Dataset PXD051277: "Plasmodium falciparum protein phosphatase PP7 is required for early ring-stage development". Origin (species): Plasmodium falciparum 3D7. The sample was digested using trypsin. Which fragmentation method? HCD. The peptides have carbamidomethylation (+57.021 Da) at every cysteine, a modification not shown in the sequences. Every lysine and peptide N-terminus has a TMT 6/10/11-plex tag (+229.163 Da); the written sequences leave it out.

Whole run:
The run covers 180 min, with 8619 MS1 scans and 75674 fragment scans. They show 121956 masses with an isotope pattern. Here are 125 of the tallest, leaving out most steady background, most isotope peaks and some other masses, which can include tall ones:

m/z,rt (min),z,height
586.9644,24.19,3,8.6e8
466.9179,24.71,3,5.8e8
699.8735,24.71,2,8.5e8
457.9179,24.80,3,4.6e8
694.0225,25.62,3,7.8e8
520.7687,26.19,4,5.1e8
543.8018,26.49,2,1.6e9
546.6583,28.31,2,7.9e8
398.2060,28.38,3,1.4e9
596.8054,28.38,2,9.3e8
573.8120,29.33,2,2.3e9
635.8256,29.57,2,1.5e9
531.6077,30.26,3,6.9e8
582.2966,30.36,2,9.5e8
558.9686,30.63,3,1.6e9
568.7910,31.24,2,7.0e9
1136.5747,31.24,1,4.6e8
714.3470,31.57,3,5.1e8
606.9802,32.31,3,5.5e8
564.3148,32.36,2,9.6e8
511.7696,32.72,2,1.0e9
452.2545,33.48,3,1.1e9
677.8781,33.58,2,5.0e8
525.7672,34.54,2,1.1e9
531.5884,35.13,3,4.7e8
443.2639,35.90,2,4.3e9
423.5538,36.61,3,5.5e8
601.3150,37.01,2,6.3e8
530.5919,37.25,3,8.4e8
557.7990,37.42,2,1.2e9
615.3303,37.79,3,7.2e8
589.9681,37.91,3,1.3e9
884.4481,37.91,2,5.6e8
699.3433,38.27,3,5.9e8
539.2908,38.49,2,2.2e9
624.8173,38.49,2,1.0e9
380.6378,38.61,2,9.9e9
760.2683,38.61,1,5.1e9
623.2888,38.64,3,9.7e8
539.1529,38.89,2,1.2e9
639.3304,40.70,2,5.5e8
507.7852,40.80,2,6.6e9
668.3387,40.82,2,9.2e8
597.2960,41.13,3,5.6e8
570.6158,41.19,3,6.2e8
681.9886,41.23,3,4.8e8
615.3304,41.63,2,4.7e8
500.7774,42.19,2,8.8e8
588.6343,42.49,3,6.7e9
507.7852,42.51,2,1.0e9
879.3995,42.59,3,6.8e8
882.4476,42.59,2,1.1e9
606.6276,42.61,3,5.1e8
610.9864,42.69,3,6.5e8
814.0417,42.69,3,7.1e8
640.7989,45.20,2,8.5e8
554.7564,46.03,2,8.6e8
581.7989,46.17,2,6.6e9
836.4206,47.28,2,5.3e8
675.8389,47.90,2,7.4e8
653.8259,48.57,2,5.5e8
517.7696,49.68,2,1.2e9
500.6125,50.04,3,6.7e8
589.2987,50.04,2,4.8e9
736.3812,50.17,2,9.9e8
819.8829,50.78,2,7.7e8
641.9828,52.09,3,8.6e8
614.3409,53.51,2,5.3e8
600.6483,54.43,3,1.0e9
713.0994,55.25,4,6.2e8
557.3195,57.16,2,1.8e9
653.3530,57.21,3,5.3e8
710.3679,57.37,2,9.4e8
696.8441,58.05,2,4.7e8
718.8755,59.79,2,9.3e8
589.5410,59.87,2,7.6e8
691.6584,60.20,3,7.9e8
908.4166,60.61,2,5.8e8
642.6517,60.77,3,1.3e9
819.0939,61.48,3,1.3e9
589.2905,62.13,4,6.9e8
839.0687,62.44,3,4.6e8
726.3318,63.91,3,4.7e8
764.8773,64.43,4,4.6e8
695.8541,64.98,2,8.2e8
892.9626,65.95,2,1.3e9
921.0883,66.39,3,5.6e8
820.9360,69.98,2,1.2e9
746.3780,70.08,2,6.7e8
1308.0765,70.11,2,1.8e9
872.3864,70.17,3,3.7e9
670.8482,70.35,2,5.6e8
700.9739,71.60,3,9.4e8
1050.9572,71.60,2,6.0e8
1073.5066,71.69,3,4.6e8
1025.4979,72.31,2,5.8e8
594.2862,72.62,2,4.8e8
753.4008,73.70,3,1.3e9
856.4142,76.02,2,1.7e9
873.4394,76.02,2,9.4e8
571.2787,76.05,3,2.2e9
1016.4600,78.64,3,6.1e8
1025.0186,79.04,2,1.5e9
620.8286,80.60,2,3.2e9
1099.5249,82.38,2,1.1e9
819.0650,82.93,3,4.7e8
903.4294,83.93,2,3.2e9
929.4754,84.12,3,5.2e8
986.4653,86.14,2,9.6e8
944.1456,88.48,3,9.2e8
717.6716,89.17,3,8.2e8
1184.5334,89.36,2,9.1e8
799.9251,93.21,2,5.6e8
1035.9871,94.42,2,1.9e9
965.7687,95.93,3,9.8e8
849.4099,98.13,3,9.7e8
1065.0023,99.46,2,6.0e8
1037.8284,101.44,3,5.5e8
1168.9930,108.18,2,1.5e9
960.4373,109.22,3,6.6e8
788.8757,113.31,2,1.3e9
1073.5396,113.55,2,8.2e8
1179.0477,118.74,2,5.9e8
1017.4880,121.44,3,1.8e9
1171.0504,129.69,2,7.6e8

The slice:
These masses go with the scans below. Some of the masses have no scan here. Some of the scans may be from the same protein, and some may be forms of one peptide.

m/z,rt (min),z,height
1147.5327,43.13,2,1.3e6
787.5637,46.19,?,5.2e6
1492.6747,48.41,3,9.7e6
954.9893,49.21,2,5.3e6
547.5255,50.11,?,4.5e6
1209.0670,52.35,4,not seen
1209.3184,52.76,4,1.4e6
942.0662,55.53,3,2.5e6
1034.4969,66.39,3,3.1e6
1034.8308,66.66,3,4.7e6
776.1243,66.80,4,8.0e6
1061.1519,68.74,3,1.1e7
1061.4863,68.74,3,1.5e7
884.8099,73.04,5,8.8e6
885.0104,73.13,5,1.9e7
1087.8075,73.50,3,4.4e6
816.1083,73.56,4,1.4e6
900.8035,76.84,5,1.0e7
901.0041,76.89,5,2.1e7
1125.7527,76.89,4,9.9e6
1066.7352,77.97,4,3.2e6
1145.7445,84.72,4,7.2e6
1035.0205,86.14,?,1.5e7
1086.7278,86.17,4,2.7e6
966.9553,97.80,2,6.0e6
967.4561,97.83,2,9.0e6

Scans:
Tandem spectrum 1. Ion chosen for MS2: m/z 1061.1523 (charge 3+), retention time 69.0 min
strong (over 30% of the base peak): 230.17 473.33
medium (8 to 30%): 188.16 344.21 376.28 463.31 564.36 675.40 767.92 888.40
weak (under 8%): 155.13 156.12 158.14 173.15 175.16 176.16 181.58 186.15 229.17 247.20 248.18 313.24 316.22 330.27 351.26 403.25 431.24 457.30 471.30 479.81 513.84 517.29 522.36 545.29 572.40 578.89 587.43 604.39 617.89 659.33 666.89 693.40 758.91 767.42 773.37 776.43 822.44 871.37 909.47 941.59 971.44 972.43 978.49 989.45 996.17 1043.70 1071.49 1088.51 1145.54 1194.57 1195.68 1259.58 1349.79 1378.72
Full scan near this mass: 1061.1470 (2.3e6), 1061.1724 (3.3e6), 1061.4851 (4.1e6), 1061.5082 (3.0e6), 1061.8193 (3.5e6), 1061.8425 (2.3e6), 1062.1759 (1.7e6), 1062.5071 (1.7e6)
Annotation:
- 376.28: y1 +K
- 463.31: y2 +S
- 564.36: y3 +T
- 693.40: y4 +E
- 822.44: y5 +E
- 909.47: y6 +S
- 587.43: b1 +K
- 479.81: b4²⁺ +RTN
- 617.89: b6²⁺ +IY
- 1349.79: b7 +D
- 675.40: b7²⁺
- 978.49: y7-H3PO4
- 1194.57: y9-H3PO4
- 941.59: b4-NH3
- 471.30: b4-NH3²⁺
- 666.89: b7-NH3²⁺
- 767.42: b9-H3PO4²⁺
- 230.17: tag ion
- 767.92: b9-H3PO4²⁺ 13C
Peptide matches:
  KRTNIYDS[Phospho]DEESES[Phospho]SEETSK 0.60
  KRTNIYDS[Phospho]DEES[Phospho]ESSEETSK 0.25
  KRTNIYDS[Phospho]DEESESS[Phospho]EETSK 0.05
  KRTNIYDSDEES[Phospho]ES[Phospho]SEETSK 0.05
These differ only in where the modification sits.
Protein: MSP7-like protein (PF3D7_1334500, Q8IDY3)

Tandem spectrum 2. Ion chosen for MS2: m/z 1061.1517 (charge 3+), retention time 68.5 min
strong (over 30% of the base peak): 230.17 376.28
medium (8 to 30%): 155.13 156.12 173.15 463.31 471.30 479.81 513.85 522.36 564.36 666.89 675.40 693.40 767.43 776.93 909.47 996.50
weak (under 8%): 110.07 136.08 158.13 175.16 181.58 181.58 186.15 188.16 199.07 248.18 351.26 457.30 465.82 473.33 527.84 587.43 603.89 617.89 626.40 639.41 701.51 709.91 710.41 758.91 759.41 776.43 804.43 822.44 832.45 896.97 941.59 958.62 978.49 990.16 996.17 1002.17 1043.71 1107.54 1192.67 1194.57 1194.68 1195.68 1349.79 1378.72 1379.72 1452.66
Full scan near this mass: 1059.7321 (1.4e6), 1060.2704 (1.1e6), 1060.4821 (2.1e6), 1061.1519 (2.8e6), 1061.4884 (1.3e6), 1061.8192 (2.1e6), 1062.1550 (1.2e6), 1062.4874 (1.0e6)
Annotation:
- 376.28: y1 +K
- 463.31: y2 +S
- 564.36: y3 +T
- 693.40: y4 +E
- 822.44: y5 +E
- 909.47: y6 +S
- 996.50: y7 +S
- 587.43: b1 +K
- 958.62: b4 +RTN
- 479.81: b4²⁺
- 617.89: b6²⁺ +IY
- 1349.79: b7 +D
- 675.40: b7²⁺
- 804.43: y5-H2O
- 978.49: y7-H2O
- 1107.54: y8-H2O
- 1194.57: y9-H3PO4
- 1452.66: y11-H3PO4
- 941.59: b4-NH3
- 471.30: b4-NH3²⁺
- 527.84: b5-NH3²⁺
- 666.89: b7-NH3²⁺
- 709.91: b8-H3PO4²⁺
- 767.43: b9-H3PO4²⁺
- 136.08: Imm-Y
- 230.17: tag ion
- 710.41: b8-H3PO4²⁺ 13C
Peptide matches:
  KRTNIYDS[Phospho]DEES[Phospho]ESSEETSK 0.55
  KRTNIYDS[Phospho]DEESES[Phospho]SEETSK 0.35
These differ only in where the modification sits.
Protein: MSP7-like protein (PF3D7_1334500, Q8IDY3)

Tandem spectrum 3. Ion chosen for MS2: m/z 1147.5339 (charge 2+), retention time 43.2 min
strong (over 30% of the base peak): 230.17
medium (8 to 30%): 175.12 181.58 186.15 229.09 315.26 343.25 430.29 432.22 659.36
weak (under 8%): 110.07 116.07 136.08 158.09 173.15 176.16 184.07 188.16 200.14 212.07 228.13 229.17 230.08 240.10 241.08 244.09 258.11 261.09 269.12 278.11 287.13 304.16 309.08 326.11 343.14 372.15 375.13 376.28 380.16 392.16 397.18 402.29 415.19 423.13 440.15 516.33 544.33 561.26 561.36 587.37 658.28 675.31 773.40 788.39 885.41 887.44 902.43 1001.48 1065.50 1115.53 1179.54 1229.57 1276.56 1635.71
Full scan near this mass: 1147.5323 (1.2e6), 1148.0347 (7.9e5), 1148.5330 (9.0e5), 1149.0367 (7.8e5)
Annotation:
- 175.12: y1 +R
- 304.16: y2 +E
- 432.22: y3 +Q
- 561.26: y4 +E
- 675.31: y5 +N
- 788.39: y6 +L
- 902.43: y7 +N
- 1065.50: y8 +Y
- 1179.54: y9 +N
- 1635.71: y13
- 343.25: b1 +I
- 430.29: b2 +S
- 544.33: b3 +N
- 659.36: b4 +D
- 773.40: b5 +N
- 887.44: b6 +N
- 1001.48: b7 +N
- 1115.53: b8 +N
- 1229.57: b9 +N
- 158.09: y1-NH3
- 287.13: y2-NH3
- 415.19: y3-NH3
- 658.28: y5-NH3
- 885.41: y7-NH3
- 1276.56: y10-NH3
- 315.26: a1
- 402.29: a2
- 516.33: a3
- 200.14: internal NL-CO
- 228.13: internal NL
- 229.09: internal NN
- 230.08: internal ND
- 240.10: internal EQ-H2O
- 244.09: internal NE
- 258.11: internal EQ
- 278.11: internal NY
- 343.14: internal NNN
- 372.15: internal NEQ
- 392.16: internal NNY
- 136.08: Imm-Y
- 230.17: tag ion
Peptide matches:
  ISNDNNNNNYNLNEQER 0.99
Protein: MSP7-like protein (PF3D7_1334500, Q8IDY3)

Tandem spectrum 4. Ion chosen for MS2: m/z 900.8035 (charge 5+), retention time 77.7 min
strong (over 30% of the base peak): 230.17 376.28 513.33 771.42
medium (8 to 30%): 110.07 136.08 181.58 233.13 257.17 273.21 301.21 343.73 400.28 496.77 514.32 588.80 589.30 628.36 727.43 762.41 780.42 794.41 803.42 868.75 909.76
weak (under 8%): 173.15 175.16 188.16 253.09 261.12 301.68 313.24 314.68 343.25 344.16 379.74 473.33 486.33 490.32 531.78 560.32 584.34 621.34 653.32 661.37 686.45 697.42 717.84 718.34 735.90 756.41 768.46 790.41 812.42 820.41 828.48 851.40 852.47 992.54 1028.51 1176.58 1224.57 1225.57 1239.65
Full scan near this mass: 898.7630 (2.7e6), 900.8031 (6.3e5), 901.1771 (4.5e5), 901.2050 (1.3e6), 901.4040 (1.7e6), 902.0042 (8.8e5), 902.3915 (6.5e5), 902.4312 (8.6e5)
Annotation:
- 376.28: y1 +K
- 513.33: y2 +H
- 257.17: y2²⁺
- 628.36: y3 +D
- 314.68: y3²⁺
- 727.43: y4 +V
- 828.48: y5 +T
- 992.54: b6
- 496.77: b6²⁺
- 584.34: b3-NH3
- 697.42: b4-NH3
- 1176.58: b8-H3PO4
- 588.80: b8-H3PO4²⁺
- 653.32: b9-H3PO4²⁺
- 717.84: b10-H3PO4²⁺
- 560.32: internal SKD
- 661.37: internal TSKD
- 110.07: Imm-H
- 136.08: Imm-Y
- 230.17: tag ion
- 589.30: b8-H3PO4²⁺ 13C
- 718.34: b10-H3PO4²⁺ 13C
Peptide matches:
  RTNIYDS[Phospho]DEESESS[Phospho]EETSKDPYSSGPYTVDHK 0.20
  RTNIYDS[Phospho]DEESESSEETS[Phospho]KDPYSSGPYTVDHK 0.15
  RTNIYDS[Phospho]DEESES[Phospho]SEETSKDPYSSGPYTVDHK 0.15
  RTNIYDS[Phospho]DEES[Phospho]ESSEETSKDPYSSGPYTVDHK 0.15
  something unlisted 0.35
These differ only in where the modification sits.
Protein: MSP7-like protein (PF3D7_1334500, Q8IDY3), if the peptide is right

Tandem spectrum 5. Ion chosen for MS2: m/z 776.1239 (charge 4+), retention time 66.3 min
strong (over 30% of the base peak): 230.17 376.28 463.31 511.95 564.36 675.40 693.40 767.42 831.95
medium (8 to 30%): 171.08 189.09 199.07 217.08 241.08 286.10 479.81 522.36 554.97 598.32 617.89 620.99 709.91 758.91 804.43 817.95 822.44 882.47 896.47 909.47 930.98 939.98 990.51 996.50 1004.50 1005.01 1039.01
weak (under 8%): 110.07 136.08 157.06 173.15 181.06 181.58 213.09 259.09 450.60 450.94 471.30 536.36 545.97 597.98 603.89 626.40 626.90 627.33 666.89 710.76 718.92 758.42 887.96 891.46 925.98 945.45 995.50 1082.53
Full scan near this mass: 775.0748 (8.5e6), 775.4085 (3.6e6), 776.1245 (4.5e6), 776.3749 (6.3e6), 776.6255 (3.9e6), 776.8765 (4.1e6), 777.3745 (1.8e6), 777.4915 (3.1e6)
Annotation:
- 376.28: y1 +K
- 463.31: y2 +S
- 564.36: y3 +T
- 693.40: y4 +E
- 822.44: y5 +E
- 909.47: y6 +S
- 996.50: y7 +S
- 479.81: b4²⁺
- 536.36: b5²⁺ +I
- 617.89: b6²⁺ +Y
- 675.40: b7²⁺ +D
- 450.60: b7³⁺
- 945.45: b11²⁺
- 804.43: y5-H2O
- 891.46: y6-H2O
- 471.30: b4-NH3²⁺
- 666.89: b7-NH3²⁺
- 709.91: b8-H3PO4²⁺
- 767.42: b9-H3PO4²⁺
- 831.95: b10-H3PO4²⁺
- 896.47: b11-H3PO4²⁺
- 939.98: b12-H3PO4²⁺
- 1004.50: b13-H3PO4²⁺
- 171.08: internal TS-H2O
- 189.09: internal TS
- 199.07: internal ES-H2O
- 217.08: internal ES
- 241.08: internal EE-H2O
- 259.09: internal EE
- 136.08: Imm-Y
- 230.17: tag ion
- 450.94: b7³⁺ 13C
- 1005.01: b13-H3PO4²⁺ 13C
Peptide matches:
  KRTNIYDS[Phospho]DEESESSEETSK 0.99
Protein: MSP7-like protein (PF3D7_1334500, Q8IDY3)

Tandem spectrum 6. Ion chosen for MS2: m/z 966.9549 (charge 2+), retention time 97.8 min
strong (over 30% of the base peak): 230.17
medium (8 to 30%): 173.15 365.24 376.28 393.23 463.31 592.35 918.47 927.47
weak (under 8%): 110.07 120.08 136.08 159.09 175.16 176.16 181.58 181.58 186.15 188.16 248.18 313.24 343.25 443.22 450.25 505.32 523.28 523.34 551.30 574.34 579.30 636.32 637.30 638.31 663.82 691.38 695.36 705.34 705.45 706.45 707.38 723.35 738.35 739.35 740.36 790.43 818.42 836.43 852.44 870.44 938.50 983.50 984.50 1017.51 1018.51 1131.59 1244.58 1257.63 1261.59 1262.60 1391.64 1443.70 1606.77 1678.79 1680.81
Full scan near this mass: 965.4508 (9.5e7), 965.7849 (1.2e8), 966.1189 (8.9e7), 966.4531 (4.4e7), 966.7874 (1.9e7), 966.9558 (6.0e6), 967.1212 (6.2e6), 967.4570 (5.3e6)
Annotation:
- 376.28: y1 +K
- 463.31: y2 +S
- 592.35: y3 +E
- 707.38: y4 +D
- 393.23: b1 +Y
- 450.25: b2 +G
- 579.30: b3 +E
- 636.32: b4 +G
- 723.35: b5 +S
- 836.43: b6 +I
- 983.50: b7 +F
- 574.34: y3-H2O
- 705.34: b5-H2O
- 818.42: b6-H2O
- 365.24: a1
- 551.30: a3
- 695.36: a5
- 120.08: Imm-F
- 136.08: Imm-Y
- 230.17: tag ion
- 984.50: b7 13C
Peptide matches:
  YGEGSIFY[Phospho]DESK 0.80
  YGEGS[Phospho]IFYDESK 0.20
These differ only in where the modification sits.
Protein: MSP7-like protein (PF3D7_1334500, Q8IDY3)

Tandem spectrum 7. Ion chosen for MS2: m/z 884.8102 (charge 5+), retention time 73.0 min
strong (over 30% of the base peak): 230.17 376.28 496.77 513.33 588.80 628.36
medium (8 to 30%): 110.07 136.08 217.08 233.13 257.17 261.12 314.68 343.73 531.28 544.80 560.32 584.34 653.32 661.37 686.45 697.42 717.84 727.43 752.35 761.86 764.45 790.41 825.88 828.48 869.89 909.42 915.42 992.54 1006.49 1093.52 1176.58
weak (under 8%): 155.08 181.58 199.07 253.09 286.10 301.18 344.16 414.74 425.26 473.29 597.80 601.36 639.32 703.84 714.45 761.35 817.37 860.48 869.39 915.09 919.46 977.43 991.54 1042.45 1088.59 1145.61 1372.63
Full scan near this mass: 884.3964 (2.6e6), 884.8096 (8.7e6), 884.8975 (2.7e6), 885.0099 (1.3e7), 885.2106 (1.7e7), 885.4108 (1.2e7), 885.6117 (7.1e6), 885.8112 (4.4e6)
Annotation:
- 376.28: y1 +K
- 513.33: y2 +H
- 257.17: y2²⁺
- 628.36: y3 +D
- 314.68: y3²⁺
- 727.43: y4 +V
- 828.48: y5 +T
- 414.74: y5²⁺
- 991.54: y6 +Y
- 1088.59: y7 +P
- 544.80: y7²⁺
- 1145.61: y8 +G
- 1006.49: y23³⁺
- 601.36: b3 +RTN
- 301.18: b3²⁺
- 714.45: b4 +I
- 992.54: b6 +YD
- 496.77: b6²⁺
- 584.34: b3-NH3
- 697.42: b4-NH3
- 860.48: b5-NH3
- 531.28: b7-H3PO4²⁺
- 1176.58: b8-H3PO4
- 588.80: b8-H3PO4²⁺
- 653.32: b9-H3PO4²⁺
- 717.84: b10-H3PO4²⁺
- 761.35: b11-H3PO4²⁺
- 825.88: b12-H3PO4²⁺
- 869.39: b13-H3PO4²⁺
- 977.43: b15-H3PO4²⁺
- 686.45: a4
- 155.08: internal GP
- 199.07: internal ES-H2O
- 217.08: internal ES
- 233.13: internal PY-CO
- 253.09: internal DH
- 261.12: internal PY
- 473.29: internal KD
- 560.32: internal SKD
- 661.37: internal TSKD
- 110.07: Imm-H
- 136.08: Imm-Y
- 230.17: tag ion
- 761.86: b11-H3PO4²⁺ 13C
- 869.89: b13-H3PO4²⁺ 13C
Peptide matches:
  RTNIYDS[Phospho]DEESESSEETSKDPYSSGPYTVDHK 0.99
Protein: MSP7-like protein (PF3D7_1334500, Q8IDY3)

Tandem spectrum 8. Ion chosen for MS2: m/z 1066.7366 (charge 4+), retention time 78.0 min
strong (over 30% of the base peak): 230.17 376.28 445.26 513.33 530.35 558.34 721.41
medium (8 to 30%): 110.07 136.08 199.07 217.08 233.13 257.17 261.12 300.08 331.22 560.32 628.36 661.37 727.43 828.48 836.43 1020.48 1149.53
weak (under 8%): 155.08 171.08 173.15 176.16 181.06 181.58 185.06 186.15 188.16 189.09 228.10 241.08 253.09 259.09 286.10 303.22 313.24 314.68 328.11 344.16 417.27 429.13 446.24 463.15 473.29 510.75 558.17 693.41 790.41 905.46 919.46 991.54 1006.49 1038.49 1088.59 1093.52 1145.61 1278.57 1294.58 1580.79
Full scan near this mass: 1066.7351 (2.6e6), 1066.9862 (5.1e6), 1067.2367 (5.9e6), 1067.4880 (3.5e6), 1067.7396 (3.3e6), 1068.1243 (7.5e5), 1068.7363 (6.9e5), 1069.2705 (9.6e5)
Against scan 7, this peptide measures about 156.10 Da lighter. Shared peaks include scan 7's y3, y3²⁺, y4, y5, y6, y7, y8 and y23³⁺. Shifted by that mass: that scan's b3 to 445.26 (b2 here), b4 to 558.34 (b3 here), b6 to 836.43 (b5 here).
Annotation:
- 376.28: y1 +K
- 513.33: y2 +H
- 257.17: y2²⁺
- 628.36: y3 +D
- 314.68: y3²⁺
- 727.43: y4 +V
- 828.48: y5 +T
- 991.54: y6 +Y
- 1088.59: y7 +P
- 1145.61: y8 +G
- 1006.49: y23³⁺
- 331.22: b1 +T
- 445.26: b2 +N
- 558.34: b3 +I
- 721.41: b4 +Y
- 836.43: b5 +D
- 905.46: b6-H3PO4
- 1020.48: b7-H3PO4
- 1149.53: b8-H3PO4
- 1278.57: b9-H3PO4
- 303.22: a1
- 417.27: a2
- 530.35: a3
- 693.41: a4
- 155.08: internal GP
- 171.08: internal TS-H2O
- 189.09: internal TS
- 199.07: internal ES-H2O
- 217.08: internal ES
- 233.13: internal PY-CO
- 241.08: internal EE-H2O
- 253.09: internal DH
- 259.09: internal EE
- 261.12: internal PY
- 473.29: internal KD
- 560.32: internal SKD
- 661.37: internal TSKD
- 110.07: Imm-H
- 136.08: Imm-Y
- 230.17: tag ion
Peptide matches:
  TNIYDS[Phospho]DEESESSEETSKDPYSSGPYTVDHK 0.90
Protein: MSP7-like protein (PF3D7_1334500, Q8IDY3)

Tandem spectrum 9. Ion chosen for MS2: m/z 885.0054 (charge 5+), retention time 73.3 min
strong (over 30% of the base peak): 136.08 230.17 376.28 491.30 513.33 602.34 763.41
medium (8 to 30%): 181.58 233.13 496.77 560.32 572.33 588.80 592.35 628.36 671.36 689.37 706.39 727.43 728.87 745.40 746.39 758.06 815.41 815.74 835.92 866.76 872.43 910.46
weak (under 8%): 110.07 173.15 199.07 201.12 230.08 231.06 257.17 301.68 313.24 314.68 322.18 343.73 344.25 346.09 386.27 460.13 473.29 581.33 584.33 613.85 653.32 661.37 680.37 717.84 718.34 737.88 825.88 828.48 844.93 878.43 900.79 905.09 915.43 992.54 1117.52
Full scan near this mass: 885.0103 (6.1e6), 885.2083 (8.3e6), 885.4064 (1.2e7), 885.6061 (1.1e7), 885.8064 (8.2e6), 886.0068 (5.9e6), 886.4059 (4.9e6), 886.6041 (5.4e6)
Annotation:
- 376.28: y1 +K
- 513.33: y2 +H
- 257.17: y2²⁺
- 628.36: y3 +D
- 314.68: y3²⁺
- 727.43: y4 +V
- 828.48: y5 +T
- 386.27: b1 +R
- 992.54: b6
- 496.77: b6²⁺
- 584.33: b3-NH3
- 588.80: b8-H3PO4²⁺
- 653.32: b9-H3PO4²⁺
- 717.84: b10-H3PO4²⁺
- 825.88: b12-H3PO4²⁺
- 560.32: internal SKD
- 661.37: internal TSKD
- 110.07: Imm-H
- 136.08: Imm-Y
- 230.17: tag ion
- 718.34: b10-H3PO4²⁺ 13C
Peptide matches:
  RTNIYDS[Phospho]DEESESSEETSKDPYSSGPYTVDHK at M+1 0.90
Protein: MSP7-like protein (PF3D7_1334500, Q8IDY3)

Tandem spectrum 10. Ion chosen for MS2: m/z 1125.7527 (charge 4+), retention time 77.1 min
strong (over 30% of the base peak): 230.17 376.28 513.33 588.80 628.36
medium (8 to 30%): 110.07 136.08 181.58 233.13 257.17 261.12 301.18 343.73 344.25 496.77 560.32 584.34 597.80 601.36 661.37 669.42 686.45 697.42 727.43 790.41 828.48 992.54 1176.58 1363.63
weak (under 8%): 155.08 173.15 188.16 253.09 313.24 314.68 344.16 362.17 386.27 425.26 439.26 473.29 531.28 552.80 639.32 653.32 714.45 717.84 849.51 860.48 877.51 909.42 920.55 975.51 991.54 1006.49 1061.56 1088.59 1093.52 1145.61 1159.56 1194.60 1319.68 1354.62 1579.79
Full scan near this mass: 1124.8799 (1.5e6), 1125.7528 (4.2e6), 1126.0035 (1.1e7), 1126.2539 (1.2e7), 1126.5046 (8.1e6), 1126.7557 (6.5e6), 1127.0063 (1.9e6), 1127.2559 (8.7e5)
Annotation:
- 376.28: y1 +K
- 513.33: y2 +H
- 257.17: y2²⁺
- 628.36: y3 +D
- 314.68: y3²⁺
- 727.43: y4 +V
- 828.48: y5 +T
- 991.54: y6 +Y
- 1088.59: y7 +P
- 1145.61: y8 +G
- 1319.68: y10 +SS
- 1579.79: y12 +PY
- 386.27: b1 +R
- 601.36: b3 +TN
- 301.18: b3²⁺
- 714.45: b4 +I
- 877.51: b5 +Y
- 439.26: b5²⁺
- 992.54: b6 +D
- 496.77: b6²⁺
- 584.34: b3-NH3
- 697.42: b4-NH3
- 860.48: b5-NH3
- 975.51: b6-NH3
- 1061.56: b7-H3PO4
- 531.28: b7-H3PO4²⁺
- 1176.58: b8-H3PO4
- 588.80: b8-H3PO4²⁺
- 653.32: b9-H3PO4²⁺
- 717.84: b10-H3PO4²⁺
- 686.45: a4
- 849.51: a5
- 155.08: internal GP
- 233.13: internal PY-CO
- 253.09: internal DH
- 261.12: internal PY
- 344.16: internal PYT-H2O
- 362.17: internal PYT
- 473.29: internal KD
- 560.32: internal SKD
- 661.37: internal TSKD
- 110.07: Imm-H
- 136.08: Imm-Y
- 230.17: tag ion
Peptide matches:
  RTNIYDS[Phospho]DEESESS[Phospho]EETSKDPYSSGPYTVDHK 0.25
  RTNIYDS[Phospho]DEESES[Phospho]SEETSKDPYSSGPYTVDHK 0.20
  RTNIYDS[Phospho]DEESESSEETS[Phospho]KDPYSSGPYTVDHK 0.20
  RTNIYDS[Phospho]DEES[Phospho]ESSEETSKDPYSSGPYTVDHK 0.20
  something unlisted 0.15
These differ only in where the modification sits.
Protein: MSP7-like protein (PF3D7_1334500, Q8IDY3)

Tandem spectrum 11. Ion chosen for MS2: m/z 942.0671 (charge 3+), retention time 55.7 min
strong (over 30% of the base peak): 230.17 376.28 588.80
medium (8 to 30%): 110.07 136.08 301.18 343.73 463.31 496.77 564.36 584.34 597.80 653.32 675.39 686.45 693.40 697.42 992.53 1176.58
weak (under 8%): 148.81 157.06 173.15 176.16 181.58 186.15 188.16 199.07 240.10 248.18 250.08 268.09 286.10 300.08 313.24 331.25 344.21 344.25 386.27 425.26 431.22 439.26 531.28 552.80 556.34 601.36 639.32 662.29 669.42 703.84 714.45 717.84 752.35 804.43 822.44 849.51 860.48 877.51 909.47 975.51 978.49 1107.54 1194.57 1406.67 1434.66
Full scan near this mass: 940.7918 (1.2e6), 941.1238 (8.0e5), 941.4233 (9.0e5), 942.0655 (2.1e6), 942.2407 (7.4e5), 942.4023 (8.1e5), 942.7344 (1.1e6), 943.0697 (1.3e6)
Relative to scan 5, the neutral mass is about 277.29 Da lighter. The peaks in common include scan 5's y1, y2, y3, y4, y5 and y6.
Annotation:
- 376.28: y1 +K
- 463.31: y2 +S
- 564.36: y3 +T
- 693.40: y4 +E
- 822.44: y5 +E
- 909.47: y6 +S
- 386.27: b1 +R
- 601.36: b3 +TN
- 301.18: b3²⁺
- 714.45: b4 +I
- 877.51: b5 +Y
- 439.26: b5²⁺
- 992.53: b6 +D
- 496.77: b6²⁺
- 675.39: y4-H2O
- 804.43: y5-H2O
- 978.49: y7-H3PO4
- 1107.54: y8-H3PO4
- 1194.57: y9-H3PO4
- 584.34: b3-NH3
- 697.42: b4-NH3
- 860.48: b5-NH3
- 975.51: b6-NH3
- 531.28: b7-H3PO4²⁺
- 1176.58: b8-H3PO4
- 588.80: b8-H3PO4²⁺
- 653.32: b9-H3PO4²⁺
- 1434.66: b10-H3PO4
- 717.84: b10-H3PO4²⁺
- 686.45: a4
- 849.51: a5
- 136.08: Imm-Y
- 230.17: tag ion
Peptide matches:
  RTNIYDS[Phospho]DEESES[Phospho]SEETSK 0.80
  RTNIYDS[Phospho]DEES[Phospho]ESSEETSK 0.10
  RTNIYDS[Phospho]DEESESS[Phospho]EETSK 0.10
These differ only in where the modification sits.
Protein: MSP7-like protein (PF3D7_1334500, Q8IDY3)

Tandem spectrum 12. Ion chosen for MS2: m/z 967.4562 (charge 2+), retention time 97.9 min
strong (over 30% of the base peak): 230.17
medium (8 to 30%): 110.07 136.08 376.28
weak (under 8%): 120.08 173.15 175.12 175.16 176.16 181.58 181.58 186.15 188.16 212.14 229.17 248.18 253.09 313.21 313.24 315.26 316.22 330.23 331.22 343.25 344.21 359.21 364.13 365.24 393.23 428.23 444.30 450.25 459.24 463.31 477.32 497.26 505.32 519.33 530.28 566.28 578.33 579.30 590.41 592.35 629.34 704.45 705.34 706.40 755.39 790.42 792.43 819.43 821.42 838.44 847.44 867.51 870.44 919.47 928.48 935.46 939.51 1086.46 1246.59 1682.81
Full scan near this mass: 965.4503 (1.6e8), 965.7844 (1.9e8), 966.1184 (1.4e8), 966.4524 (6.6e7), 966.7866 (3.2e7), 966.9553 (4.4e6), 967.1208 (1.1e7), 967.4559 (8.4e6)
Annotation:
- 376.28: y1 +K
- 463.31: y2 +S
- 592.35: y3 +E
- 870.44: y5 +YD
- 393.23: b1 +Y
- 450.25: b2 +G
- 579.30: b3 +E
- 705.34: b5-H3PO4
- 365.24: a1
- 120.08: Imm-F
- 136.08: Imm-Y
- 230.17: tag ion
Peptide matches:
  YGEGS[Phospho]IFYDESK at M+1 0.90
Protein: MSP7-like protein (PF3D7_1334500, Q8IDY3)

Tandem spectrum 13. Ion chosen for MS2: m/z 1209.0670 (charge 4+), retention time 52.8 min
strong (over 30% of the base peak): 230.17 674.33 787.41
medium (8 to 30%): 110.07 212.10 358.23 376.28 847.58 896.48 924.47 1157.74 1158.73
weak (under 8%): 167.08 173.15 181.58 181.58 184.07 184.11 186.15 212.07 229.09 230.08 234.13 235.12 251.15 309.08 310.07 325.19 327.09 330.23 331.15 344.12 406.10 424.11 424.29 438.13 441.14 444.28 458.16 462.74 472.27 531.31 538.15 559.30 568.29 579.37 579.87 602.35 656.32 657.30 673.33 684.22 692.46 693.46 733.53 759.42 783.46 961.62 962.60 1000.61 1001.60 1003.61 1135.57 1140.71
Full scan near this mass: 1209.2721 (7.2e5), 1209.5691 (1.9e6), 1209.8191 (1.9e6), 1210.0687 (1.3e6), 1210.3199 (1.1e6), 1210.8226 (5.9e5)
Annotation:
- 376.28: y1 +K
- 733.53: y2 +K
- 847.58: y3 +N
- 424.29: y3²⁺
- 961.62: y4 +N
- 1157.74: y6 +PV
- 579.37: y6²⁺
- 358.23: b1 +Q
- 472.27: b2 +N
- 559.30: b3 +S
- 674.33: b4 +D
- 787.41: b5 +I
- 924.47: b6 +H
- 462.74: b6²⁺
- 1135.57: b8 +PN
- 568.29: b8²⁺
- 1140.71: y6-NH3
- 656.32: b4-H2O
- 657.30: b4-NH3
- 330.23: a1
- 444.28: a2
- 531.31: a3
- 759.42: a5
- 896.48: a6
- 184.11: internal PN-CO
- 212.10: internal PN
- 229.09: internal NN
- 230.08: internal ND
- 235.12: internal HP
- 251.15: internal IH
- 325.19: internal PNI
- 344.12: internal NND
- 458.16: internal NNDN
- 110.07: Imm-H
- 230.17: tag ion
Peptide matches:
  QNSDIHPNINNDNNDNNENNDNNENNDNNIPVNNKK 0.90
Protein: MSP7-like protein (PF3D7_1334500, Q8IDY3)

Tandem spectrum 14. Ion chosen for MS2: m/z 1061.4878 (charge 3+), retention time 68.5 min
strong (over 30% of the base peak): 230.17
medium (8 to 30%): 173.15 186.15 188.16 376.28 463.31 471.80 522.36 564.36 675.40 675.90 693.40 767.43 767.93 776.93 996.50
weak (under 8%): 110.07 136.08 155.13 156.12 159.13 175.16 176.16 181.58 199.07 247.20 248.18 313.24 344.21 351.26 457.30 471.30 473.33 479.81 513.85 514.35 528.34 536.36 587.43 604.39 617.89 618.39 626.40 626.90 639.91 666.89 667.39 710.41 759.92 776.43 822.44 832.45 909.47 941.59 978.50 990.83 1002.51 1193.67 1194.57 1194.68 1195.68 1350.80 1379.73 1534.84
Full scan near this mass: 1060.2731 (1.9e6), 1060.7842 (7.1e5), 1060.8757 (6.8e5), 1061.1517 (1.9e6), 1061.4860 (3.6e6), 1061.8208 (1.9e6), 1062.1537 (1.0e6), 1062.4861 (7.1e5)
Annotation:
- 376.28: y1 +K
- 463.31: y2 +S
- 564.36: y3 +T
- 693.40: y4 +E
- 822.44: y5 +E
- 909.47: y6 +S
- 996.50: y7 +S
- 587.43: b1 +K
- 479.81: b4²⁺ +RTN
- 536.36: b5²⁺ +I
- 617.89: b6²⁺ +Y
- 675.40: b7²⁺ +D
- 978.50: y7-H2O
- 1194.57: y9-H3PO4
- 941.59: b4-NH3
- 471.30: b4-NH3²⁺
- 666.89: b7-NH3²⁺
- 767.43: b9-H3PO4²⁺
- 136.08: Imm-Y
- 230.17: tag ion
- 471.80: b4-NH3²⁺ 13C
- 618.39: b6²⁺ 13C
- 667.39: b7-NH3²⁺ 13C
- 675.90: b7²⁺ 13C
- 767.93: b9-H3PO4²⁺ 13C
Peptide matches:
  KRTNIYDS[Phospho]DEES[Phospho]ESSEETSK at M+1 0.80
  KRTNIYDS[Phospho]DEESES[Phospho]SEETSK at M+1 0.15
These differ only in where the modification sits.
Protein: MSP7-like protein (PF3D7_1334500, Q8IDY3)

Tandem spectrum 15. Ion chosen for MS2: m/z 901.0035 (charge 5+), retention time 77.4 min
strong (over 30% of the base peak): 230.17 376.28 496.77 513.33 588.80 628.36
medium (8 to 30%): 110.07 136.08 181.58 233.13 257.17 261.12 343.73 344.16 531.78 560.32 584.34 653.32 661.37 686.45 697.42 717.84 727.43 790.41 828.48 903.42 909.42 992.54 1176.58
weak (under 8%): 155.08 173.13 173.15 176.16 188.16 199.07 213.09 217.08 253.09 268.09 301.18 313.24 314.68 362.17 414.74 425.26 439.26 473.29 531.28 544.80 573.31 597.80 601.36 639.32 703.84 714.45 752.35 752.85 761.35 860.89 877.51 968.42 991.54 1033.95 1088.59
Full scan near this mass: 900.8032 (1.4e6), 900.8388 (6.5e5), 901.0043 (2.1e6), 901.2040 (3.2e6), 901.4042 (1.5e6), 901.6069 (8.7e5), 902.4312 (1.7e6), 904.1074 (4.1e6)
Annotation:
- 376.28: y1 +K
- 513.33: y2 +H
- 257.17: y2²⁺
- 628.36: y3 +D
- 314.68: y3²⁺
- 727.43: y4 +V
- 828.48: y5 +T
- 414.74: y5²⁺
- 991.54: y6 +Y
- 1088.59: y7 +P
- 544.80: y7²⁺
- 573.31: y8²⁺ +G
- 601.36: b3 +RTN
- 301.18: b3²⁺
- 714.45: b4 +I
- 877.51: b5 +Y
- 439.26: b5²⁺
- 992.54: b6 +D
- 496.77: b6²⁺
- 584.34: b3-NH3
- 697.42: b4-NH3
- 531.28: b7-H3PO4²⁺
- 1176.58: b8-H3PO4
- 588.80: b8-H3PO4²⁺
- 653.32: b9-H3PO4²⁺
- 717.84: b10-H3PO4²⁺
- 761.35: b11-H3PO4²⁺
- 686.45: a4
- 155.08: internal GP
- 199.07: internal ES-H2O
- 213.09: internal DP
- 217.08: internal ES
- 233.13: internal PY-CO
- 253.09: internal DH
- 261.12: internal PY
- 344.16: internal PYT-H2O
- 362.17: internal PYT
- 473.29: internal KD
- 560.32: internal SKD
- 661.37: internal TSKD
- 110.07: Imm-H
- 136.08: Imm-Y
- 230.17: tag ion
- 531.78: b7-H3PO4²⁺ 13C
Peptide matches:
  RTNIYDS[Phospho]DEESESS[Phospho]EETSKDPYSSGPYTVDHK at M+1 0.25
  RTNIYDS[Phospho]DEESESSEETS[Phospho]KDPYSSGPYTVDHK at M+1 0.25
  RTNIYDS[Phospho]DEESES[Phospho]SEETSKDPYSSGPYTVDHK at M+1 0.25
  RTNIYDS[Phospho]DEESESSEET[Phospho]SKDPYSSGPYTVDHK at M+1 0.15
These differ only in where the modification sits.
Protein: MSP7-like protein (PF3D7_1334500, Q8IDY3)

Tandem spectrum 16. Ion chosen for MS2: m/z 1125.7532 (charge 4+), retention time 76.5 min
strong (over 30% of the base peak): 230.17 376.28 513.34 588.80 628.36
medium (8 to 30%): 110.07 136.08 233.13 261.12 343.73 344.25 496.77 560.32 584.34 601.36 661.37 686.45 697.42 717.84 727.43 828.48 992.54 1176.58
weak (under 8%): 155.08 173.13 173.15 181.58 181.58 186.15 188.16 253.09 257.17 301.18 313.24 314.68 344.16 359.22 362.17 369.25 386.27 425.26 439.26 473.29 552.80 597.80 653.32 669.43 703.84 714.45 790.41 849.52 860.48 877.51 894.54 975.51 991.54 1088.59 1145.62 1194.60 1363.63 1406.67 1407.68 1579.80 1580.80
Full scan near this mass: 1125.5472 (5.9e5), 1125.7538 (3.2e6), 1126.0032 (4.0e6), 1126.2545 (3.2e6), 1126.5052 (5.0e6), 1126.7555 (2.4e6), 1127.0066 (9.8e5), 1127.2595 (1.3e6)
Annotation:
- 376.28: y1 +K
- 513.34: y2 +H
- 257.17: y2²⁺
- 628.36: y3 +D
- 314.68: y3²⁺
- 727.43: y4 +V
- 828.48: y5 +T
- 991.54: y6 +Y
- 1088.59: y7 +P
- 1145.62: y8 +G
- 1579.80: y12
- 386.27: b1 +R
- 601.36: b3 +TN
- 301.18: b3²⁺
- 714.45: b4 +I
- 877.51: b5 +Y
- 439.26: b5²⁺
- 992.54: b6 +D
- 496.77: b6²⁺
- 584.34: b3-NH3
- 697.42: b4-NH3
- 860.48: b5-NH3
- 975.51: b6-NH3
- 1176.58: b8-H3PO4
- 588.80: b8-H3PO4²⁺
- 653.32: b9-H3PO4²⁺
- 717.84: b10-H3PO4²⁺
- 686.45: a4
- 849.52: a5
- 155.08: internal GP
- 233.13: internal PY-CO
- 253.09: internal DH
- 261.12: internal PY
- 344.16: internal PYT-H2O
- 362.17: internal PYT
- 473.29: internal KD
- 560.32: internal SKD
- 661.37: internal TSKD
- 110.07: Imm-H
- 136.08: Imm-Y
- 230.17: tag ion
- 1580.80: y12 13C
Peptide matches:
  RTNIYDS[Phospho]DEESESS[Phospho]EETSKDPYSSGPYTVDHK 0.20
  RTNIYDS[Phospho]DEESESSEETS[Phospho]KDPYSSGPYTVDHK 0.20
  RTNIYDS[Phospho]DEESES[Phospho]SEETSKDPYSSGPYTVDHK 0.20
  RTNIYDS[Phospho]DEES[Phospho]ESSEETSKDPYSSGPYTVDHK 0.15
  something unlisted 0.25
These differ only in where the modification sits.
Protein: MSP7-like protein (PF3D7_1334500, Q8IDY3), if the peptide is right

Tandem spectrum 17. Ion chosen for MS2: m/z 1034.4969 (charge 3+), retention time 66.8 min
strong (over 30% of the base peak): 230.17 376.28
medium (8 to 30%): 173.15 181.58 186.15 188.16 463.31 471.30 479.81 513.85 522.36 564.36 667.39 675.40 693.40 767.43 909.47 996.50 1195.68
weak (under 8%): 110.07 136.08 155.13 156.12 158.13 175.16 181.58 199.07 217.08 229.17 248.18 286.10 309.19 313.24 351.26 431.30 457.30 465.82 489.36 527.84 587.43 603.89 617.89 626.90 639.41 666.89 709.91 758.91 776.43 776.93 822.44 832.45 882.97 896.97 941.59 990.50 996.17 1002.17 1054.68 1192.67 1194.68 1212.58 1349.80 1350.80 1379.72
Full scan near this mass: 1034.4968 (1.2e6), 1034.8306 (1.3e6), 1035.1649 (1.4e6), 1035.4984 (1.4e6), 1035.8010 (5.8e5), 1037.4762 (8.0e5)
The same neutral mass as scan 5, at another charge. The peaks in common include that scan's b7²⁺, y1, y2, y3, y4, y5, y6 and y7.
Annotation:
- 376.28: y1 +K
- 463.31: y2 +S
- 564.36: y3 +T
- 693.40: y4 +E
- 822.44: y5 +E
- 909.47: y6 +S
- 996.50: y7 +S
- 1212.58: y9 +SE
- 587.43: b1 +K
- 479.81: b4²⁺ +RTN
- 617.89: b6²⁺ +IY
- 1349.80: b7 +D
- 675.40: b7²⁺
- 941.59: b4-NH3
- 471.30: b4-NH3²⁺
- 1054.68: b5-NH3
- 527.84: b5-NH3²⁺
- 666.89: b7-NH3²⁺
- 709.91: b8-H3PO4²⁺
- 767.43: b9-H3PO4²⁺
- 199.07: internal ES-H2O
- 217.08: internal ES
- 136.08: Imm-Y
- 230.17: tag ion
- 667.39: b7-NH3²⁺ 13C
- 1350.80: b7 13C
Peptide matches:
  KRTNIYDS[Phospho]DEESESSEETSK 0.99
Protein: MSP7-like protein (PF3D7_1334500, Q8IDY3)

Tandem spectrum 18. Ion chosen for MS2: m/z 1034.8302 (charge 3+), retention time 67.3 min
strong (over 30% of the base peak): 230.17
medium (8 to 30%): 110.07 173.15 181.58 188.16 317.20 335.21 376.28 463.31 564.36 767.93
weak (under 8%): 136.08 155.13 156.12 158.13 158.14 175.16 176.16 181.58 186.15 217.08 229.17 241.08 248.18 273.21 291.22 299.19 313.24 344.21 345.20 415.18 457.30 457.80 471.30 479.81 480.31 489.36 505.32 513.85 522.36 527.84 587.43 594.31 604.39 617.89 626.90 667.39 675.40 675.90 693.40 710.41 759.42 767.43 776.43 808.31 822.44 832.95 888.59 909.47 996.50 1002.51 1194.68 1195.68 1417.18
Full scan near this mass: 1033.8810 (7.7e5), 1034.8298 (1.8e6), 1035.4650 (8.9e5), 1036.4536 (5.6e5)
Annotation:
- 376.28: y1 +K
- 463.31: y2 +S
- 564.36: y3 +T
- 693.40: y4 +E
- 822.44: y5 +E
- 909.47: y6 +S
- 996.50: y7 +S
- 587.43: b1 +K
- 479.81: b4²⁺ +RTN
- 617.89: b6²⁺ +IY
- 675.40: b7²⁺ +D
- 776.43: b9²⁺ +SD
- 471.30: b4-NH3²⁺
- 527.84: b5-NH3²⁺
- 767.43: b9-H2O²⁺
- 136.08: Imm-Y
- 230.17: tag ion
- 480.31: b4²⁺ 13C
- 675.90: b7²⁺ 13C
- 767.93: b9-H2O²⁺ 13C
Peptide matches:
  KRTNIYDSDEES[Phospho]ESSEETSK at M+1 0.55
  KRTNIYDS[Phospho]DEESESSEETSK at M+1 0.40
These differ only in where the modification sits.
Protein: MSP7-like protein (PF3D7_1334500, Q8IDY3)

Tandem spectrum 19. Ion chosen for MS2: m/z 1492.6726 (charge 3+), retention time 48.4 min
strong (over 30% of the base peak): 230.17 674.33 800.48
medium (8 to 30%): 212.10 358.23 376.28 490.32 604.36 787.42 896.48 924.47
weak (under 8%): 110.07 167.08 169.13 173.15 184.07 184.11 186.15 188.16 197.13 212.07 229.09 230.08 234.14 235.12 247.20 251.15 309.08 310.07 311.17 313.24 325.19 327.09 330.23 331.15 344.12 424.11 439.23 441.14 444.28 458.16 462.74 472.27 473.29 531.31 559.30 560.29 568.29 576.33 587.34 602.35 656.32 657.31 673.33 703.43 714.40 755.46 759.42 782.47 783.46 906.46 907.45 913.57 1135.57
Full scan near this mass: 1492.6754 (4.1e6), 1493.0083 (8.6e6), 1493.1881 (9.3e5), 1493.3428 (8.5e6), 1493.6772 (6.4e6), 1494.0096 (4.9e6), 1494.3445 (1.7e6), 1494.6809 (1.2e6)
Against scan 13, this peptide measures about 357.24 Da lighter. Shared peaks include that scan's b3, b4, b5, b6, b6²⁺, b8, b8²⁺ and y1. Shifted by that mass: scan 13's y4 to 604.36 (y3 here), y6 to 800.48 (y5 here).
Annotation:
- 376.28: y1 +K
- 490.32: y2 +N
- 604.36: y3 +N
- 703.43: y4 +V
- 800.48: y5 +P
- 913.57: y6 +I
- 358.23: b1 +Q
- 472.27: b2 +N
- 559.30: b3 +S
- 674.33: b4 +D
- 787.42: b5 +I
- 924.47: b6 +H
- 462.74: b6²⁺
- 1135.57: b8 +PN
- 568.29: b8²⁺
- 473.29: y2-NH3
- 587.34: y3-NH3
- 783.46: y5-NH3
- 656.32: b4-H2O
- 657.31: b4-NH3
- 906.46: b6-H2O
- 907.45: b6-NH3
- 330.23: a1
- 444.28: a2
- 531.31: a3
- 759.42: a5
- 896.48: a6
- 169.13: internal PV-CO
- 184.11: internal PN-CO
- 197.13: internal PV
- 212.10: internal PN
- 229.09: internal NN
- 230.08: internal ND
- 235.12: internal HP
- 251.15: internal IH
- 311.17: internal PVN
- 325.19: internal PNI
- 344.12: internal NND
- 439.23: internal PNIN
- 458.16: internal NNDN
- 110.07: Imm-H
- 230.17: tag ion
Peptide matches:
  QNSDIHPNINNDNNDNNENNDNNENNDNNIPVNNK 0.90
Protein: MSP7-like protein (PF3D7_1334500, Q8IDY3)

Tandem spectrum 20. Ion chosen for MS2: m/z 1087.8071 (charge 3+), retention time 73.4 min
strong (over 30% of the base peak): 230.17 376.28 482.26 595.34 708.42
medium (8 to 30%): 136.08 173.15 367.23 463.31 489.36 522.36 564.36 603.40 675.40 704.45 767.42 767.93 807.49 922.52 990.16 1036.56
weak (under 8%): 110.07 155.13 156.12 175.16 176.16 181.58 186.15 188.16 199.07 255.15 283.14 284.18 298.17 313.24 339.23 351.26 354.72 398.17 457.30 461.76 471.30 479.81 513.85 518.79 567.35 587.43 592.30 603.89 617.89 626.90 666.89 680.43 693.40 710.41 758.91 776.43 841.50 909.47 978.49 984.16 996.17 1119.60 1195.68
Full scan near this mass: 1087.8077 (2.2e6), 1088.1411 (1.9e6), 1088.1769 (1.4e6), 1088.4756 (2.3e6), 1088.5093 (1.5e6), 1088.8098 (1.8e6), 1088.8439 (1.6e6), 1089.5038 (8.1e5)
Against scan 17, this peptide measures about 159.93 Da heavier. Shared peaks include that scan's b4²⁺, b6²⁺, b7²⁺, y1, y2, y3, y4 and y6.
Annotation:
- 376.28: y1 +K
- 463.31: y2 +S
- 564.36: y3 +T
- 693.40: y4 +E
- 909.47: y6 +SE
- 587.43: b1 +K
- 479.81: b4²⁺ +RTN
- 617.89: b6²⁺ +IY
- 675.40: b7²⁺ +D
- 978.49: y7-H3PO4
- 471.30: b4-NH3²⁺
- 666.89: b7-NH3²⁺
- 767.42: b9-H3PO4²⁺
- 136.08: Imm-Y
- 230.17: tag ion
- 767.93: b9-H3PO4²⁺ 13C
Peptide matches:
  KRTNIYDS[Phospho]DEES[Phospho]ES[Phospho]SEETSK 0.90
Protein: MSP7-like protein (PF3D7_1334500, Q8IDY3)

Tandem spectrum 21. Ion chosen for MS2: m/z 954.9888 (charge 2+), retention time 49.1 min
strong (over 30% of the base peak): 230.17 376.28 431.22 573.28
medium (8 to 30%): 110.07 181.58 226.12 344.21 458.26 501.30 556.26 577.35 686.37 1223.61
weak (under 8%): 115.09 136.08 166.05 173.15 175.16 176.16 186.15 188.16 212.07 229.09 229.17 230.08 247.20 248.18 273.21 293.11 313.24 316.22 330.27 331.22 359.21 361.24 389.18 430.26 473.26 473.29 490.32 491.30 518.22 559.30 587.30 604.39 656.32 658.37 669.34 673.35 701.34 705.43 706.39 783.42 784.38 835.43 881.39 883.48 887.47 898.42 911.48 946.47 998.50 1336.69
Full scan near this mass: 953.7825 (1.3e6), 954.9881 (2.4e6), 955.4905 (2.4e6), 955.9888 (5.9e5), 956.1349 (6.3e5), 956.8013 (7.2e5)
Annotation:
- 376.28: y1 +K
- 490.32: y2 +N
- 577.35: y3 +S
- 706.39: y4 +E
- 835.43: y5 +E
- 998.50: y6 +Y
- 1223.61: y8 +PQ
- 1336.69: y9 +L
- 344.21: b1 +N
- 458.26: b2 +N
- 573.28: b3 +D
- 686.37: b4 +L
- 783.42: b5 +P
- 911.48: b6 +Q
- 473.29: y2-NH3
- 556.26: b3-NH3
- 669.34: b4-NH3
- 316.22: a1
- 430.26: a2
- 658.37: a4
- 883.48: a6
- 946.47: precursor-NH3²⁺
- 226.12: internal PQ
- 230.08: internal ND
- 293.11: internal YE
- 389.18: internal PQY
- 518.22: internal PQYE
- 136.08: Imm-Y
- 230.17: tag ion
Peptide matches:
  NNDLPQYEESNK 0.99
Protein: MSP7-like protein (PF3D7_1334500, Q8IDY3)

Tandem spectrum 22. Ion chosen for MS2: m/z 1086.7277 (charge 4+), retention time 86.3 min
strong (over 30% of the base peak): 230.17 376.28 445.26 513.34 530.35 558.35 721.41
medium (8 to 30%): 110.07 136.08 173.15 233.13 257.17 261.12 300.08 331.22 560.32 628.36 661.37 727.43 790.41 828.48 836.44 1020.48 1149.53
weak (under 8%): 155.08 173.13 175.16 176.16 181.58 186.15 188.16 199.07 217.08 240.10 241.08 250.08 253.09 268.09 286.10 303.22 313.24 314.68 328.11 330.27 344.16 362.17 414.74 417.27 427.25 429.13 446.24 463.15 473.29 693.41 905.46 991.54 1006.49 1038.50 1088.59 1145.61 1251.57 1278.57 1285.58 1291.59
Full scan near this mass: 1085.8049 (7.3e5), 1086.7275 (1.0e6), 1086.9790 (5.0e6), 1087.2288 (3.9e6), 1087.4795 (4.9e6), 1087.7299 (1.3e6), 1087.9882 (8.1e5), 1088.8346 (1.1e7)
Annotation:
- 376.28: y1 +K
- 513.34: y2 +H
- 257.17: y2²⁺
- 628.36: y3 +D
- 314.68: y3²⁺
- 727.43: y4 +V
- 828.48: y5 +T
- 414.74: y5²⁺
- 991.54: y6 +Y
- 1088.59: y7 +P
- 1145.61: y8 +G
- 331.22: b1 +T
- 445.26: b2 +N
- 558.35: b3 +I
- 721.41: b4 +Y
- 836.44: b5 +D
- 427.25: b2-H2O
- 905.46: b6-H3PO4
- 1020.48: b7-H3PO4
- 1149.53: b8-H3PO4
- 1278.57: b9-H3PO4
- 303.22: a1
- 417.27: a2
- 530.35: a3
- 693.41: a4
- 155.08: internal GP
- 199.07: internal ES-H2O
- 217.08: internal ES
- 233.13: internal PY-CO
- 253.09: internal DH
- 261.12: internal PY
- 344.16: internal PYT-H2O
- 362.17: internal PYT
- 473.29: internal KD
- 560.32: internal SKD
- 661.37: internal TSKD
- 110.07: Imm-H
- 136.08: Imm-Y
- 230.17: tag ion
Peptide matches:
  TNIYDS[Phospho]DEES[Phospho]ESSEETSKDPYSSGPYTVDHK 0.15
  TNIYDS[Phospho]DEESES[Phospho]SEETSKDPYSSGPYTVDHK 0.10
  TNIYDS[Phospho]DEESESS[Phospho]EETSKDPYSSGPYTVDHK 0.10
  TNIYDS[Phospho]DEESESSEETS[Phospho]KDPYSSGPYTVDHK 0.10
  something unlisted 0.55
These differ only in where the modification sits.
Protein: MSP7-like protein (PF3D7_1334500, Q8IDY3), if the peptide is right

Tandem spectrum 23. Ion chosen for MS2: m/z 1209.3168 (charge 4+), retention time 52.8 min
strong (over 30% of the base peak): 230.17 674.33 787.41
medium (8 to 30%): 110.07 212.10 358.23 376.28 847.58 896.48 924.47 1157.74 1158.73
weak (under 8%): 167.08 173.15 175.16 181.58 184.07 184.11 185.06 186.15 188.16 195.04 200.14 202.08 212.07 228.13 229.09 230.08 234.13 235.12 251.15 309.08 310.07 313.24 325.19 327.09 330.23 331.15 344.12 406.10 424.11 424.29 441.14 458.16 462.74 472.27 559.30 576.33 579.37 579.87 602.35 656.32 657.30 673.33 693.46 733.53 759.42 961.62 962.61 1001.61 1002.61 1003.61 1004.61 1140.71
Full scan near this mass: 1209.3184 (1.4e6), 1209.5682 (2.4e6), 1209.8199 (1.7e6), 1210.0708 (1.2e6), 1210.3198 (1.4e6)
Annotation:
- 376.28: y1 +K
- 733.53: y2 +K
- 847.58: y3 +N
- 424.29: y3²⁺
- 962.61: y4 +N[Deamidated]
- 1158.73: y6 +PV
- 579.87: y6²⁺
- 358.23: b1 +Q
- 472.27: b2 +N
- 559.30: b3 +S
- 674.33: b4 +D
- 787.41: b5 +I
- 924.47: b6 +H
- 462.74: b6²⁺
- 656.32: b4-H2O
- 657.30: b4-NH3
- 330.23: a1
- 759.42: a5
- 896.48: a6
- 184.07: internal NS-H2O
- 184.11: internal PN-CO
- 200.14: internal NI-CO
- 202.08: internal NS
- 212.10: internal PN
- 228.13: internal NI
- 229.09: internal NN
- 230.08: internal ND
- 235.12: internal HP
- 251.15: internal IH
- 325.19: internal PNI
- 344.12: internal NND
- 458.16: internal NNDN
- 110.07: Imm-H
- 230.17: tag ion
Peptide matches:
  QNSDIHPNINNDNNDNNENNDNNENNDNNIPVN[Deamidated]NKK 0.15
  QNSDIHPNIN[Deamidated]NDNNDNNENNDNNENNDNNIPVNNKK 0.05
  QNSDIHPNINN[Deamidated]DNNDNNENNDNNENNDNNIPVNNKK 0.05
  something unlisted 0.75
These differ only in where the modification sits.
Protein: MSP7-like protein (PF3D7_1334500, Q8IDY3), if the peptide is right

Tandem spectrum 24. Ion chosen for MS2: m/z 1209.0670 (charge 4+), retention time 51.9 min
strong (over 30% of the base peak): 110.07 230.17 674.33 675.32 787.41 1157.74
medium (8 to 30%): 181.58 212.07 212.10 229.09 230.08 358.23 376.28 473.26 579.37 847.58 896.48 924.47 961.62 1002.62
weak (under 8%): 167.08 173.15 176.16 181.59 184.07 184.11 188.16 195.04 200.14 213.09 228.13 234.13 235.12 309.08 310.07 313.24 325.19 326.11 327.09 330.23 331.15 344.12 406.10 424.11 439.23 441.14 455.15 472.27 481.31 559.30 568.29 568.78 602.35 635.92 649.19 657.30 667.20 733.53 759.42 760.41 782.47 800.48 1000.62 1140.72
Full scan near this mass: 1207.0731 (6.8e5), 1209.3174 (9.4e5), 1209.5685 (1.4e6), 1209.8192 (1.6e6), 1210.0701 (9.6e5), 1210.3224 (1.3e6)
Same precursor as scan 13. The peaks in common include that scan's b6, b8²⁺, y1, y2, y3, y4, y6 and y6²⁺.
Annotation:
- 376.28: y1 +K
- 733.53: y2 +K
- 847.58: y3 +N
- 961.62: y4 +N
- 481.31: y4²⁺
- 1157.74: y6 +PV
- 579.37: y6²⁺
- 635.92: y7²⁺ +I
- 358.23: b1 +Q
- 472.27: b2 +N
- 559.30: b3 +S
- 674.33: b4 +D
- 787.41: b5 +I
- 924.47: b6 +H
- 568.29: b8²⁺ +PN
- 1140.72: y6-NH3
- 657.30: b4-NH3
- 330.23: a1
- 759.42: a5
- 896.48: a6
- 184.11: internal PN-CO
- 200.14: internal NI-CO
- 212.10: internal PN
- 228.13: internal NI
- 229.09: internal NN
- 230.08: internal ND
- 235.12: internal HP
- 325.19: internal PNI
- 344.12: internal NND
- 439.23: internal PNIN
- 782.47: internal PVNNK
- 110.07: Imm-H
- 230.17: tag ion
Peptide matches:
  QNSDIHPNINNDNNDNNENNDNNENNDNNIPVNNKK 0.90
Protein: MSP7-like protein (PF3D7_1334500, Q8IDY3)

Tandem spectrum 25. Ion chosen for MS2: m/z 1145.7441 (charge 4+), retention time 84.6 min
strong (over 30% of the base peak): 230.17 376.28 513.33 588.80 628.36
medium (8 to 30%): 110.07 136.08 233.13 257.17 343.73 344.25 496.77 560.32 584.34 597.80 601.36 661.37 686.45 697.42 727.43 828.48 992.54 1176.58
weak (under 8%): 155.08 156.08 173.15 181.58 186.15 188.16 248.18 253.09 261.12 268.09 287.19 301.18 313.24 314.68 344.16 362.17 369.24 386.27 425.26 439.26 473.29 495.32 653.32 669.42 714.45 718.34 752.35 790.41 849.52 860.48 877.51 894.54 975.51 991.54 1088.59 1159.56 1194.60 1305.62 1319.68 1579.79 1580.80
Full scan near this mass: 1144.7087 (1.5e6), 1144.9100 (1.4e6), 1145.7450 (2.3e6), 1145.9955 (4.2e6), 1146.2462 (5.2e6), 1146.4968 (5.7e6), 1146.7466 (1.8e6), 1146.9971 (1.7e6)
Annotation:
- 376.28: y1 +K
- 513.33: y2 +H
- 257.17: y2²⁺
- 628.36: y3 +D
- 314.68: y3²⁺
- 727.43: y4 +V
- 828.48: y5 +T
- 991.54: y6 +Y
- 1088.59: y7 +P
- 1319.68: y10 +SSG
- 1579.79: y12 +PY
- 386.27: b1 +R
- 601.36: b3 +TN
- 301.18: b3²⁺
- 714.45: b4 +I
- 877.51: b5 +Y
- 439.26: b5²⁺
- 992.54: b6 +D
- 496.77: b6²⁺
- 495.32: y2-H2O
- 584.34: b3-NH3
- 697.42: b4-NH3
- 860.48: b5-NH3
- 975.51: b6-NH3
- 1176.58: b8-H3PO4
- 588.80: b8-H3PO4²⁺
- 1305.62: b9-H3PO4
- 653.32: b9-H3PO4²⁺
- 686.45: a4
- 849.52: a5
- 155.08: internal GP
- 233.13: internal PY-CO
- 253.09: internal DH
- 261.12: internal PY
- 344.16: internal PYT-H2O
- 362.17: internal PYT
- 473.29: internal KD
- 560.32: internal SKD
- 661.37: internal TSKD
- 110.07: Imm-H
- 136.08: Imm-Y
- 230.17: tag ion
- 1580.80: y12 13C
Peptide matches:
  RTNIYDS[Phospho]DEES[Phospho]ESS[Phospho]EETSKDPYSSGPYTVDHK 0.25
  RTNIYDS[Phospho]DEES[Phospho]ES[Phospho]SEETSKDPYSSGPYTVDHK 0.20
  RTNIYDS[Phospho]DEESES[Phospho]S[Phospho]EETSKDPYSSGPYTVDHK 0.20
  RTNIYDSDEESES[Phospho]S[Phospho]EETS[Phospho]KDPYSSGPYTVDHK 0.05
  something unlisted 0.30
These differ only in where the modification sits.
Protein: MSP7-like protein (PF3D7_1334500, Q8IDY3), if the peptide is right

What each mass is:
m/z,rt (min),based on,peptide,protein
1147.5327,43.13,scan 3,ISNDNNNNNYNLNEQER,MSP7-like protein (Q8IDY3)
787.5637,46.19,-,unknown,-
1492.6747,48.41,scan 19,QNSDIHPNINNDNNDNNENNDNNENNDNNIPVNNK,MSP7-like protein (Q8IDY3)
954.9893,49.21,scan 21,NNDLPQYEESNK,MSP7-like protein (Q8IDY3)
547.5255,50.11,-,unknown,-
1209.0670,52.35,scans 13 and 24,QNSDIHPNINNDNNDNNENNDNNENNDNNIPVNNKK,MSP7-like protein (Q8IDY3)
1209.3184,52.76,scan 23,QNSDIHPNINNDNNDNNENNDNNENNDNNIPVN[Deamidated]NKK (only a guess),"MSP7-like protein (Q8IDY3), if the peptide is right"
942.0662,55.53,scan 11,RTNIYDS[Phospho]DEESES[Phospho]SEETSK (site uncertain),MSP7-like protein (Q8IDY3)
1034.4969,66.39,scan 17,KRTNIYDS[Phospho]DEESESSEETSK,MSP7-like protein (Q8IDY3)
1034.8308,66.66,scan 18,KRTNIYDSDEES[Phospho]ESSEETSK at M+1 (site uncertain),MSP7-like protein (Q8IDY3)
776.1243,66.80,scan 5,KRTNIYDS[Phospho]DEESESSEETSK,MSP7-like protein (Q8IDY3)
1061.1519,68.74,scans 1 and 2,KRTNIYDS[Phospho]DEESES[Phospho]SEETSK (site uncertain),MSP7-like protein (Q8IDY3)
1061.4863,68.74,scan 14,KRTNIYDS[Phospho]DEES[Phospho]ESSEETSK at M+1 (site uncertain),MSP7-like protein (Q8IDY3)
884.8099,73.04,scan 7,RTNIYDS[Phospho]DEESESSEETSKDPYSSGPYTVDHK,MSP7-like protein (Q8IDY3)
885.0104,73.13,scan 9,RTNIYDS[Phospho]DEESESSEETSKDPYSSGPYTVDHK at M+1,MSP7-like protein (Q8IDY3)
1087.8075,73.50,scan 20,KRTNIYDS[Phospho]DEES[Phospho]ES[Phospho]SEETSK,MSP7-like protein (Q8IDY3)
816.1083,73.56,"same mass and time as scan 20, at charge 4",KRTNIYDS[Phospho]DEES[Phospho]ES[Phospho]SEETSK,MSP7-like protein (Q8IDY3)
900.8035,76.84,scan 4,RTNIYDS[Phospho]DEESESS[Phospho]EETSKDPYSSGPYTVDHK (only a guess),"MSP7-like protein (Q8IDY3), if the peptide is right"
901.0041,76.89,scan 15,RTNIYDS[Phospho]DEESESS[Phospho]EETSKDPYSSGPYTVDHK at M+1 (site uncertain),MSP7-like protein (Q8IDY3)
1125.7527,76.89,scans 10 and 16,RTNIYDS[Phospho]DEESESS[Phospho]EETSKDPYSSGPYTVDHK (site uncertain),MSP7-like protein (Q8IDY3)
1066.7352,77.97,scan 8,TNIYDS[Phospho]DEESESSEETSKDPYSSGPYTVDHK,MSP7-like protein (Q8IDY3)
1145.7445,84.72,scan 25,RTNIYDS[Phospho]DEES[Phospho]ESS[Phospho]EETSKDPYSSGPYTVDHK (only a guess),"MSP7-like protein (Q8IDY3), if the peptide is right"
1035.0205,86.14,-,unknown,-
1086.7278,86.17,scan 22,TNIYDS[Phospho]DEES[Phospho]ESSEETSKDPYSSGPYTVDHK (only a guess),"MSP7-like protein (Q8IDY3), if the peptide is right"
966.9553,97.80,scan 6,YGEGSIFY[Phospho]DESK (site uncertain),MSP7-like protein (Q8IDY3)
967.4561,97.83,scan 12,YGEGS[Phospho]IFYDESK at M+1,MSP7-like protein (Q8IDY3)

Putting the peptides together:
- Scans 1, 2, 3, 5, 6, 7, 8, 9, 10, 11, 12, 13, 14, 15, 17, 18, 19, 20, 21 and 24: 9 peptides of MSP7-like protein (PF3D7_1334500, Q8IDY3). These scans cover residues 95-106, 296-328, 337-372, 445-456 and 481-497 of its 593 residues. Scans 4, 16, 22, 23 and 25 may belong here too.